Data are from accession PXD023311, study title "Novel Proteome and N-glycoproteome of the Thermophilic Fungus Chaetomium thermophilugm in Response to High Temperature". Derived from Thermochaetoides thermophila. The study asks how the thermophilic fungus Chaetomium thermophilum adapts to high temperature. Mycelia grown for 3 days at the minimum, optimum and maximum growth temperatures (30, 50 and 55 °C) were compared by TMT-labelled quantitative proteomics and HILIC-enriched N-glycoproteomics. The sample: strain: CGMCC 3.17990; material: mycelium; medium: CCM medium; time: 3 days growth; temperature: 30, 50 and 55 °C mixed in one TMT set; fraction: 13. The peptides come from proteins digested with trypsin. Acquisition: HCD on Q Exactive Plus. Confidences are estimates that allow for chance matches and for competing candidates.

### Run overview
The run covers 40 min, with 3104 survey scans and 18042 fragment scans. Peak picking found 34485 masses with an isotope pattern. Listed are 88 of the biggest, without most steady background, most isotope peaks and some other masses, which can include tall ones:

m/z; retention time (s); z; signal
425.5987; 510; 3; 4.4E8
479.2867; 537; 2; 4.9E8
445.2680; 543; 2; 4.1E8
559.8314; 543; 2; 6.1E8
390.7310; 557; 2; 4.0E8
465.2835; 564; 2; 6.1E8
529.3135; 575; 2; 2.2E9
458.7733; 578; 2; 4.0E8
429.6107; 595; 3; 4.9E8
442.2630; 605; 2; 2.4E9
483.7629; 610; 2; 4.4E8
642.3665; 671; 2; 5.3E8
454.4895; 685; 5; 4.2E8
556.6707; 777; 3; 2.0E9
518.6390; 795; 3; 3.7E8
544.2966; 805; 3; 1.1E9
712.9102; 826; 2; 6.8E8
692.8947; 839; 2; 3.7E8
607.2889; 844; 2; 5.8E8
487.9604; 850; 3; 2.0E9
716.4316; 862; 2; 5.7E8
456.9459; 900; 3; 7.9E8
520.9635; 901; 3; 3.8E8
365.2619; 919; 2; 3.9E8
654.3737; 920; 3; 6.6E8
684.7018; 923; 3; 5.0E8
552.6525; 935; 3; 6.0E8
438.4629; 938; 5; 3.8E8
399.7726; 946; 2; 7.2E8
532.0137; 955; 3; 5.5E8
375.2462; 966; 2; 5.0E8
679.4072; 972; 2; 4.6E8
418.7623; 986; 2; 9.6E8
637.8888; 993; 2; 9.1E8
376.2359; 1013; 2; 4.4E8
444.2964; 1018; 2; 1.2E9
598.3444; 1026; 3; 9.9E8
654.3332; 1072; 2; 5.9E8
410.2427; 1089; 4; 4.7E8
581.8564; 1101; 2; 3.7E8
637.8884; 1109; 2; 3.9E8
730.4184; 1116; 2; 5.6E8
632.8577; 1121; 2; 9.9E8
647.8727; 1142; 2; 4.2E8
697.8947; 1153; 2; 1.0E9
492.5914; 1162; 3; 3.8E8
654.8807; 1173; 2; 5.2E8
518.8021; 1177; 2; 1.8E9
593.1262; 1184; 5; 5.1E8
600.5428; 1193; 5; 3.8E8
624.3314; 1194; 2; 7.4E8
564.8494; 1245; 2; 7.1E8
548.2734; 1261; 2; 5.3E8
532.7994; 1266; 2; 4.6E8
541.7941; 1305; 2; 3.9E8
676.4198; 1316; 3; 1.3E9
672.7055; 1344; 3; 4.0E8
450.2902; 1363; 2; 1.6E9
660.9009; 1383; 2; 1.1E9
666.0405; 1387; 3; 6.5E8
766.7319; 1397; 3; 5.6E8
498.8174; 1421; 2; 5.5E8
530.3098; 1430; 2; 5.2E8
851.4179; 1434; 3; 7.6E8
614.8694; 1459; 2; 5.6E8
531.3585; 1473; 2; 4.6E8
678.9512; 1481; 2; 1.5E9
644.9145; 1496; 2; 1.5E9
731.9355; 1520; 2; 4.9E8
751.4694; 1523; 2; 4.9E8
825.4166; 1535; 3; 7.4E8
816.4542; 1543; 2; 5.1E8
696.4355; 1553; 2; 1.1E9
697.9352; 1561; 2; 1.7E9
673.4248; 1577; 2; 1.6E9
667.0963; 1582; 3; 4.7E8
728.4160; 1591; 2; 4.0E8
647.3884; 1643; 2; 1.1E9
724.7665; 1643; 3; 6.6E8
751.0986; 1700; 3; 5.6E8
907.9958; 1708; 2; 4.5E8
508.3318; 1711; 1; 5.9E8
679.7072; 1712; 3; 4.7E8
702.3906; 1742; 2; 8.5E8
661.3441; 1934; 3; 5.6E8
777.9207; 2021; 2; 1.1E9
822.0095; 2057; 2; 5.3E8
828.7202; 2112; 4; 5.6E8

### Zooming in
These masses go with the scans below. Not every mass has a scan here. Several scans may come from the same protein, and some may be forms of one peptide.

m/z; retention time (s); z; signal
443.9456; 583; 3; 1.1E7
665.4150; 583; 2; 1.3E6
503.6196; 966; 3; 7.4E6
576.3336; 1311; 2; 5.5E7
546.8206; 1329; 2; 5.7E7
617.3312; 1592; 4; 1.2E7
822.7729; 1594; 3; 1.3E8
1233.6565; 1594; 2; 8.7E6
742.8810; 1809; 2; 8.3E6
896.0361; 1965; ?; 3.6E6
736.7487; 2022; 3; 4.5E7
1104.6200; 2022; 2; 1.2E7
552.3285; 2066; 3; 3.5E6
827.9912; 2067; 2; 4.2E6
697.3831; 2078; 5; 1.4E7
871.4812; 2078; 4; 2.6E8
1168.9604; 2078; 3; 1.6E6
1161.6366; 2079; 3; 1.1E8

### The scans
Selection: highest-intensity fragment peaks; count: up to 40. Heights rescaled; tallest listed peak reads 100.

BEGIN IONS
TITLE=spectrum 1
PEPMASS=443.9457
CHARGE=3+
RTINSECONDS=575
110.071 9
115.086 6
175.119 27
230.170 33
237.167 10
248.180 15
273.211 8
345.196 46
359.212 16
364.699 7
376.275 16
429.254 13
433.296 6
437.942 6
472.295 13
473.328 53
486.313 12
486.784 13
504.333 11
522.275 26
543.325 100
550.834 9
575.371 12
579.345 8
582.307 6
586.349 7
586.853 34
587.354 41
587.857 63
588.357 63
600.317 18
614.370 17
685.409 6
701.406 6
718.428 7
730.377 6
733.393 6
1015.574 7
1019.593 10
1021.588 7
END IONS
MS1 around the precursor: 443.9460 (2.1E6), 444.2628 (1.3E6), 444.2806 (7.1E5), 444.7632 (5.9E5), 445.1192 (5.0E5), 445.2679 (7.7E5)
What each peak is: 376.275 (y1), 473.328 (y2), 237.167 (y2²⁺), 486.313 (y7²⁺), 359.212 (b1), 472.295 (b2), 614.370 (b4), 701.406 (b5), 429.254 (b6²⁺), 437.942 (precursor-H2O³⁺), 230.170 (whole tag)
Likeliest peptide: [+229.1629]-ELAASRPK[+229.1629] (firm, 99%)
Source protein: Pentatricopeptide repeat-containing protein (CTHT_0071570, G0SFP2, Chaetomium thermophilum)

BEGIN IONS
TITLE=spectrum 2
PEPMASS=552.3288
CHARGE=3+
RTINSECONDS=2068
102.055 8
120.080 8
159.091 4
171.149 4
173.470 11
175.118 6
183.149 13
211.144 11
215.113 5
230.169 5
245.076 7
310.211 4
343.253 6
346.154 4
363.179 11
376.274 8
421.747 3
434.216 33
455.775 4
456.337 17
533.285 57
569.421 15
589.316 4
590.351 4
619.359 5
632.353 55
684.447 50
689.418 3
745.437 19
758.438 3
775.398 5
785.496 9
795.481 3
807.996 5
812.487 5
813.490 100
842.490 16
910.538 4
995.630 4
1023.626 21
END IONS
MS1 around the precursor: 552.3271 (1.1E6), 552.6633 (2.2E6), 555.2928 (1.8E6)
What each peak is: 175.118 (y1), 363.179 (y3), 434.216 (y4), 533.285 (y5), 632.353 (y6), 745.437 (y7), 842.490 (y8), 421.747 (y8²⁺), 343.253 (b1), 456.337 (b2), 569.421 (b3), 684.447 (b4), 813.490 (b5), 910.538 (b6), 1023.626 (b7), 215.113 (y2-NH3), 346.154 (y3-NH3), 795.481 (b5-H2O), 785.496 (a5), 995.630 (a7), 183.149 (int(PL-CO)), 211.144 (int(PL)), 245.076 (int(DE)), 310.211 (int(PLV)), 102.055 (immonium E), 230.169 (whole tag)
Likeliest peptide: [+229.1629]-LLLDEPLVVAMGR (firm, 99%)
Source protein: Pentatricopeptide repeat-containing protein (CTHT_0071570, G0SFP2, Chaetomium thermophilum)

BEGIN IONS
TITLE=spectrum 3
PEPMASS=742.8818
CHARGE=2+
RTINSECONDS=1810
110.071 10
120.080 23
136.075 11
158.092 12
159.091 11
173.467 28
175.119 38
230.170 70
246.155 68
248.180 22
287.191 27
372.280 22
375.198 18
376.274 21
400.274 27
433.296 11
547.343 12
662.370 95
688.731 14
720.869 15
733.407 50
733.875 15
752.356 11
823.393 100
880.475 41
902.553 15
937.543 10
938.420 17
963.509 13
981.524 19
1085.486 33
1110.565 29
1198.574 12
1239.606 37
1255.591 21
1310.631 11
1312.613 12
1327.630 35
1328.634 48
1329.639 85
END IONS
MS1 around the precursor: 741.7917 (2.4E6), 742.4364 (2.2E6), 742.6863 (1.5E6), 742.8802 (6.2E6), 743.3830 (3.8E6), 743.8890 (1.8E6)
What each peak is: 175.119 (y1), 246.155 (y2), 375.198 (y3), 752.356 (y6), 823.393 (y7), 938.420 (y8), 1085.486 (y9), 1198.574 (y10), 287.191 (b1), 400.274 (b2), 547.343 (b3), 662.370 (b4), 733.407 (b5), 880.475 (b6), 981.524 (b7), 1110.565 (b8), 1239.606 (b9), 158.092 (y1-NH3), 963.509 (b7-H2O), 372.280 (a2), 733.875 (precursor-H2O²⁺), 120.080 (immonium F), 230.170 (whole tag)
Likeliest peptide: [+229.1629]-GIFDAFTEEAR (firm, 99%)
Source protein: Pentatricopeptide repeat-containing protein (CTHT_0071570, G0SFP2, Chaetomium thermophilum)

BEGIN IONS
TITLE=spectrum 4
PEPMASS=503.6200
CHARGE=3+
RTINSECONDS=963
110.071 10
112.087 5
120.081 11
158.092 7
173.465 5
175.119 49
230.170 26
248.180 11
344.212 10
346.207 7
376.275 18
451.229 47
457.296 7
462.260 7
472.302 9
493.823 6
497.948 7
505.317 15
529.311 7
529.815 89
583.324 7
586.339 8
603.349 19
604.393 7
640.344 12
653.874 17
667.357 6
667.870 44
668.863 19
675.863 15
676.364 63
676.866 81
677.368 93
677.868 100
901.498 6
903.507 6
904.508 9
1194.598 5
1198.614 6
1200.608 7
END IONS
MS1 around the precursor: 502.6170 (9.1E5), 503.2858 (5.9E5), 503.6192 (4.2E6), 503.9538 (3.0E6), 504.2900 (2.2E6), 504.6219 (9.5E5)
What each peak is: 175.119 (y1), 451.229 (y3), 462.260 (y5²⁺), 583.324 (y7²⁺), 344.212 (b1), 457.296 (b2), 586.339 (b3), 472.302 (b4²⁺), 529.815 (b5²⁺), 603.349 (b6²⁺), 667.870 (b7²⁺), 158.092 (y1-NH3), 497.948 (precursor-NH3³⁺), 112.087 (immonium R-NH3), 120.081 (immonium F), 230.170 (whole tag)
Likeliest peptide: [+229.1629]-NLEK[+229.1629]DFER (firm, 99%)
Source protein: Uncharacterized protein (CTHT_0014990, G0S1V7, Chaetomium thermophilum)

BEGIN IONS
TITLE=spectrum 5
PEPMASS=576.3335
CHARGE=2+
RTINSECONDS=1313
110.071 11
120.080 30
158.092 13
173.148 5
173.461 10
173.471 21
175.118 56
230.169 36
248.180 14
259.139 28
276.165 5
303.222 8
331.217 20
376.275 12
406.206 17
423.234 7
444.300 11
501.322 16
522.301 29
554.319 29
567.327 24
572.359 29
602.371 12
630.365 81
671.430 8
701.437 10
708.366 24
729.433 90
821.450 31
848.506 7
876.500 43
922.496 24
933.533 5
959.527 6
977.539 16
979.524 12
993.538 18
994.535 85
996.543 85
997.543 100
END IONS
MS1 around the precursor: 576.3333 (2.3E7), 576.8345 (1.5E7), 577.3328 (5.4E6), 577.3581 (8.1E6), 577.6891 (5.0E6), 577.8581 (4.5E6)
What each peak is: 175.118 (y1), 276.165 (y2), 423.234 (y3), 522.301 (y4), 708.366 (y6), 821.450 (y7), 331.217 (b1), 444.300 (b2), 501.322 (b3), 630.365 (b4), 729.433 (b5), 876.500 (b6), 977.539 (b7), 158.092 (y1-NH3), 259.139 (y2-NH3), 406.206 (y3-NH3), 303.222 (a1), 602.371 (a4), 701.437 (a5), 848.506 (a6), 567.327 (precursor-H2O²⁺), 120.080 (immonium F), 230.169 (whole tag)
Likeliest peptide: [+229.1629]-TLGEVFTR (firm, 99%)
Source protein: Uncharacterized protein (CTHT_0014990, G0S1V7, Chaetomium thermophilum)

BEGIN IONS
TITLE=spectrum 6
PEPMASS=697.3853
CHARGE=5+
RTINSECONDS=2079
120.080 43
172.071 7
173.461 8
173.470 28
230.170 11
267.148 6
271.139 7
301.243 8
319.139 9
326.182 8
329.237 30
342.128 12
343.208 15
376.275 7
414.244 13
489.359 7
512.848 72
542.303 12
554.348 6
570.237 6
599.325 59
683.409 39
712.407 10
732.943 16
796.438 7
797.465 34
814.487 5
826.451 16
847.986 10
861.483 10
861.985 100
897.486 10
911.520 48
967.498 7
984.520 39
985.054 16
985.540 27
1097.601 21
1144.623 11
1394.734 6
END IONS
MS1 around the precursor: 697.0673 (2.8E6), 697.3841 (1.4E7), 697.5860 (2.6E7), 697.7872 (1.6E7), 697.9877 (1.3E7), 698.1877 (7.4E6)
What each peak is: 343.208 (y3), 414.244 (y4), 542.303 (y5), 599.325 (y6), 712.407 (y7), 826.451 (y8), 897.486 (y9), 984.520 (y10), 1097.601 (y11), 329.237 (b1), 554.348 (b3), 512.848 (b5²⁺), 683.409 (b8²⁺), 732.943 (b9²⁺), 797.465 (b10²⁺), 861.985 (b11²⁺), 911.520 (b12²⁺), 985.054 (b13²⁺), 326.182 (y3-NH3), 967.498 (y10-NH3), 301.243 (a1), 172.071 (int(GN)), 271.139 (int(GNV)), 319.139 (int(FGN)), 342.128 (int(PED)), 570.237 (int(PEDVE)), 120.080 (immonium F), 230.170 (whole tag)
Likeliest peptide: [+229.1629]-VPQIK[+229.1629]PEDVEEVFFGNVLSANLGQAPAR (firm, 99%)
Source protein: acetyl-CoA C-acetyltransferase (CTHT_0054890, G0SBV1, Chaetomium thermophilum)

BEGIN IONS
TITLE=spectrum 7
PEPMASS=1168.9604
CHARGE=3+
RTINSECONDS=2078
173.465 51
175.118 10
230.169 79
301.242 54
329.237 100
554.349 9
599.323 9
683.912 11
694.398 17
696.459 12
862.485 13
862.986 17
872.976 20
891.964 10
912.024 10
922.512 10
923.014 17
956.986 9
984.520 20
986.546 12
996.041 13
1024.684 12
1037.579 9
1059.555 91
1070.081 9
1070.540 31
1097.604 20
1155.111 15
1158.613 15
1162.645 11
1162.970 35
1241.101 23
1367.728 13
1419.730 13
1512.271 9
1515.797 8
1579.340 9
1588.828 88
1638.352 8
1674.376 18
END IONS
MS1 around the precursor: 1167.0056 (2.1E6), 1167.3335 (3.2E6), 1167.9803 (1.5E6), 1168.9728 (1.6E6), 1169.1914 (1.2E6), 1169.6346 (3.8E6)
Against scan 6, the neutral mass is about 21.97 Da heavier. Shared peaks include scan 6's b1, b3, y6, y10 and y11. Moved by the same mass, divided by the ion's charge: that scan's b11²⁺ to 872.976, b12²⁺ to 922.512, b13²⁺ to 996.041.
What each peak is: 175.118 (y1), 599.323 (y6), 984.520 (y10), 1097.604 (y11), 1367.728 (y14), 1070.540 (y20²⁺), 1241.101 (y23²⁺), 1419.730 (y24²⁺), 1588.828 (y27²⁺), 1059.555 (y27³⁺), 329.237 (b1), 554.349 (b3), 1024.684 (b5), 872.976 (b11²⁺), 922.512 (b12²⁺), 996.041 (b13²⁺), 1155.111 (b16²⁺), 301.242 (a1), 1162.970 (precursor-H2O³⁺), 696.459 (int(PQIK[+229.1629])), 230.169 (whole tag), 923.014 (b12²⁺ M+1)
Likeliest peptide: [+229.1629]-VPQIK[+229.1629]PEDVEEVFFGNVLSANLGQAPAR with a sodium ion in place of a proton (+21.982 Da); the site is not settled (good, 90%)
Source protein: acetyl-CoA C-acetyltransferase (CTHT_0054890, G0SBV1, Chaetomium thermophilum)

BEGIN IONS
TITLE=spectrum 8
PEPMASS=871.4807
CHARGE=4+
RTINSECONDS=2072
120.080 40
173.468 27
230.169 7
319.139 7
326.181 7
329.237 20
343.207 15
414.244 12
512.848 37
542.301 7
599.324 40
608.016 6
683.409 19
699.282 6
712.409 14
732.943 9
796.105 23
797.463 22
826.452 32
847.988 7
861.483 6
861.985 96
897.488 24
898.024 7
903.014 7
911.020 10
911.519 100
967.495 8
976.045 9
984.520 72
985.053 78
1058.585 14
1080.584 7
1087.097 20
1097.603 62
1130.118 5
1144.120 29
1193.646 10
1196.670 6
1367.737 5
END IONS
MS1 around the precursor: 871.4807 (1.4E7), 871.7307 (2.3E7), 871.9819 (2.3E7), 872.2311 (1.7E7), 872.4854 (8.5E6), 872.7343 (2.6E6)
Same neutral mass as scan 6, in a different charge state and at about the same time. The peaks in common include scan 6's y4, y5, y6, y7, y8, y9, y10 and y11.
What each peak is: 343.207 (y3), 414.244 (y4), 542.301 (y5), 599.324 (y6), 712.409 (y7), 826.452 (y8), 897.488 (y9), 984.520 (y10), 1097.603 (y11), 1196.670 (y12), 1367.737 (y14), 329.237 (b1), 512.848 (b5²⁺), 683.409 (b8²⁺), 732.943 (b9²⁺), 797.463 (b10²⁺), 861.985 (b11²⁺), 911.519 (b12²⁺), 985.053 (b13²⁺), 1058.585 (b14²⁺), 1087.097 (b15²⁺), 1144.120 (b16²⁺), 1193.646 (b17²⁺), 326.181 (y3-NH3), 967.495 (y10-NH3), 1080.584 (y11-NH3), 903.014 (b12-NH3²⁺), 976.045 (b13-H2O²⁺), 319.139 (int(FGN)), 699.282 (int(PEDVEE)), 120.080 (immonium F), 230.169 (whole tag)
Likeliest peptide: [+229.1629]-VPQIK[+229.1629]PEDVEEVFFGNVLSANLGQAPAR (firm, 99%)
Source protein: acetyl-CoA C-acetyltransferase (CTHT_0054890, G0SBV1, Chaetomium thermophilum)

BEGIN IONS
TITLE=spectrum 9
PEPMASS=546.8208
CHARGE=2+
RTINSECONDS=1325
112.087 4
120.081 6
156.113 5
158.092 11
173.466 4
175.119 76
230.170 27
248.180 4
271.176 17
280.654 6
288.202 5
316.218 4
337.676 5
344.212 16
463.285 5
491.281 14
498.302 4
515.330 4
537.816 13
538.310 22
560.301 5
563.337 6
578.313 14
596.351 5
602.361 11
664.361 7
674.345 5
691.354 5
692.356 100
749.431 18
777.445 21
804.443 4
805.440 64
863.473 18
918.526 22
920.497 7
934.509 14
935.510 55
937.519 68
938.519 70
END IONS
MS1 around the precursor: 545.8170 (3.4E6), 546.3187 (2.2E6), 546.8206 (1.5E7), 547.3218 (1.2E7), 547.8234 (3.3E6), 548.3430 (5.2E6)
What each peak is: 175.119 (y1), 288.202 (y2), 515.330 (y4), 602.361 (y5), 749.431 (y6), 344.212 (b1), 491.281 (b2), 578.313 (b3), 692.356 (b4), 805.440 (b5), 918.526 (b6), 158.092 (y1-NH3), 271.176 (y2-NH3), 498.302 (y4-NH3), 560.301 (b3-H2O), 674.345 (b4-H2O), 316.218 (a1), 463.285 (a2), 664.361 (a4), 777.445 (a5), 537.816 (precursor-H2O²⁺), 538.310 (precursor-NH3²⁺), 112.087 (immonium R-NH3), 120.081 (immonium F), 230.170 (whole tag)
Likeliest peptide: [+229.1629]-NFSNILR (firm, 99%)
Source protein: Uncharacterized protein (CTHT_0014990, G0S1V7, Chaetomium thermophilum)

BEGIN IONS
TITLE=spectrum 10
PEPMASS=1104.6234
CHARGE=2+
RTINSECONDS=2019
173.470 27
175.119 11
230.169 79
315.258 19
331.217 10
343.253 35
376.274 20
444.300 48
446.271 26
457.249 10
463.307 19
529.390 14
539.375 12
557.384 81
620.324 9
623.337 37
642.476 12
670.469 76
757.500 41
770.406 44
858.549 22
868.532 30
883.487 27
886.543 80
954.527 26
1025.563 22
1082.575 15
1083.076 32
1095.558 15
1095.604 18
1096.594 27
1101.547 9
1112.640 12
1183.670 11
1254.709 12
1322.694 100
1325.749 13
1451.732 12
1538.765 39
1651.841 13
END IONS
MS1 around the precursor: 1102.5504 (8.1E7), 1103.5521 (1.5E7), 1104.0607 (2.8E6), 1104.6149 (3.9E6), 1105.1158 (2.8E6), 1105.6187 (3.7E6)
What each peak is: 376.274 (y1), 463.307 (y2), 623.337 (y3), 770.406 (y4), 883.487 (y5), 954.527 (y6), 1025.563 (y7), 1096.594 (y8), 1322.694 (y10), 1451.732 (y11), 1538.765 (y12), 1651.841 (y13), 343.253 (b1), 444.300 (b2), 557.384 (b3), 670.469 (b4), 757.500 (b5), 886.543 (b6), 1112.640 (b8), 1183.670 (b9), 1254.709 (b10), 1325.749 (b11), 539.375 (b3-H2O), 868.532 (b6-H2O), 315.258 (a1), 529.390 (a3), 642.476 (a4), 858.549 (a6), 1095.604 (precursor-H2O²⁺), 230.169 (whole tag)
Likeliest peptide: [+229.1629]-LTLISEPEAAALFC[+57.0215]SK[+229.1629] (firm, 99%)
Source protein: Uncharacterized protein (CTHT_0014990, G0S1V7, Chaetomium thermophilum)

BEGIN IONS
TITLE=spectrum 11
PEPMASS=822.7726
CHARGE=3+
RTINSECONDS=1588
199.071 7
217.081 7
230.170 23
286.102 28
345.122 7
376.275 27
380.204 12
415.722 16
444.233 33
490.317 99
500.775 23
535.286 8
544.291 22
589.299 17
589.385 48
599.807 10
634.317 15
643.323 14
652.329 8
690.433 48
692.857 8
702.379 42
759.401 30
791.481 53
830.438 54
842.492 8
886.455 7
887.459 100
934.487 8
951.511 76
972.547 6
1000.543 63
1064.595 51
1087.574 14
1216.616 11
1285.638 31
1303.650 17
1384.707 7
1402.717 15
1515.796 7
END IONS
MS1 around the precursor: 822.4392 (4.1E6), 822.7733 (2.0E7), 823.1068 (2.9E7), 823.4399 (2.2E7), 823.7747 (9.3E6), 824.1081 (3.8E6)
What each peak is: 376.275 (y1), 490.317 (y2), 589.385 (y3), 690.433 (y4), 791.481 (y5), 951.511 (y6), 1064.595 (y7), 589.299 (b3), 702.379 (b4), 759.401 (b5), 830.438 (b6), 887.459 (b7), 1000.543 (b8), 1087.574 (b9), 1216.616 (b10), 1303.650 (b11), 1402.717 (b12), 1515.796 (b13), 934.487 (y6-NH3), 1285.638 (b11-H2O), 1384.707 (b12-H2O), 972.547 (a8), 199.071 (int(SE-H2O)), 217.081 (int(SE)), 230.170 (whole tag)
Likeliest peptide: [+229.1629]-QC[+57.0215]ALGAGLSESVIC[+57.0215]TTVNK[+229.1629] (firm, 99%)
Source protein: acetyl-CoA C-acetyltransferase (CTHT_0054890, G0SBV1, Chaetomium thermophilum)

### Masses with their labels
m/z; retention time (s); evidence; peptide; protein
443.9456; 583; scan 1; [+229.1629]-ELAASRPK[+229.1629]; Pentatricopeptide repeat-containing protein (G0SFP2)
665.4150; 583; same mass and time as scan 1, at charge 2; [+229.1629]-ELAASRPK[+229.1629]; Pentatricopeptide repeat-containing protein (G0SFP2)
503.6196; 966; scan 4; [+229.1629]-NLEK[+229.1629]DFER; Uncharacterized protein (G0S1V7)
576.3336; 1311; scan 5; [+229.1629]-TLGEVFTR; Uncharacterized protein (G0S1V7)
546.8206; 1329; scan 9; [+229.1629]-NFSNILR; Uncharacterized protein (G0S1V7)
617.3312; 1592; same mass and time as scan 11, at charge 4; [+229.1629]-QC[+57.0215]ALGAGLSESVIC[+57.0215]TTVNK[+229.1629]; acetyl-CoA C-acetyltransferase (G0SBV1)
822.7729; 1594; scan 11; [+229.1629]-QC[+57.0215]ALGAGLSESVIC[+57.0215]TTVNK[+229.1629]; acetyl-CoA C-acetyltransferase (G0SBV1)
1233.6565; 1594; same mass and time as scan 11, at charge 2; [+229.1629]-QC[+57.0215]ALGAGLSESVIC[+57.0215]TTVNK[+229.1629]; acetyl-CoA C-acetyltransferase (G0SBV1)
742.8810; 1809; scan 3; [+229.1629]-GIFDAFTEEAR; Pentatricopeptide repeat-containing protein (G0SFP2)
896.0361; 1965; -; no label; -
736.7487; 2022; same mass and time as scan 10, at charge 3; [+229.1629]-LTLISEPEAAALFC[+57.0215]SK[+229.1629]; Uncharacterized protein (G0S1V7)
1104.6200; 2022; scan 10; [+229.1629]-LTLISEPEAAALFC[+57.0215]SK[+229.1629]; Uncharacterized protein (G0S1V7)
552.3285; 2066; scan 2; [+229.1629]-LLLDEPLVVAMGR; Pentatricopeptide repeat-containing protein (G0SFP2)
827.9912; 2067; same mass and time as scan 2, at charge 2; [+229.1629]-LLLDEPLVVAMGR; Pentatricopeptide repeat-containing protein (G0SFP2)
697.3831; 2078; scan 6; [+229.1629]-VPQIK[+229.1629]PEDVEEVFFGNVLSANLGQAPAR; acetyl-CoA C-acetyltransferase (G0SBV1)
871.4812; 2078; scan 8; [+229.1629]-VPQIK[+229.1629]PEDVEEVFFGNVLSANLGQAPAR; acetyl-CoA C-acetyltransferase (G0SBV1)
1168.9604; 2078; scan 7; [+229.1629]-VPQIK[+229.1629]PEDVEEVFFGNVLSANLGQAPAR plus a sodium ion in place of a proton (+21.982 Da), site not determined; acetyl-CoA C-acetyltransferase (G0SBV1)
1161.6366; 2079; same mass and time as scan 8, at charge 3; [+229.1629]-VPQIK[+229.1629]PEDVEEVFFGNVLSANLGQAPAR; acetyl-CoA C-acetyltransferase (G0SBV1)

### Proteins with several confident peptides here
- Scans 1, 2 and 3: 3 peptides of Pentatricopeptide repeat-containing protein (CTHT_0071570, G0SFP2, Chaetomium thermophilum). These scans cover residues 309-321, 443-450 and 748-758 of its 768 residues.
- Scans 4, 5, 9 and 10: 4 peptides of Uncharacterized protein (CTHT_0014990, G0S1V7, Chaetomium thermophilum). These scans cover residues 338-345, 386-401, 457-463 and 723-730 of its 773 residues.
- Scans 6, 7, 8 and 11: 2 peptides of acetyl-CoA C-acetyltransferase (CTHT_0054890, G0SBV1, Chaetomium thermophilum). These scans cover residues 44-90 of its 398 residues.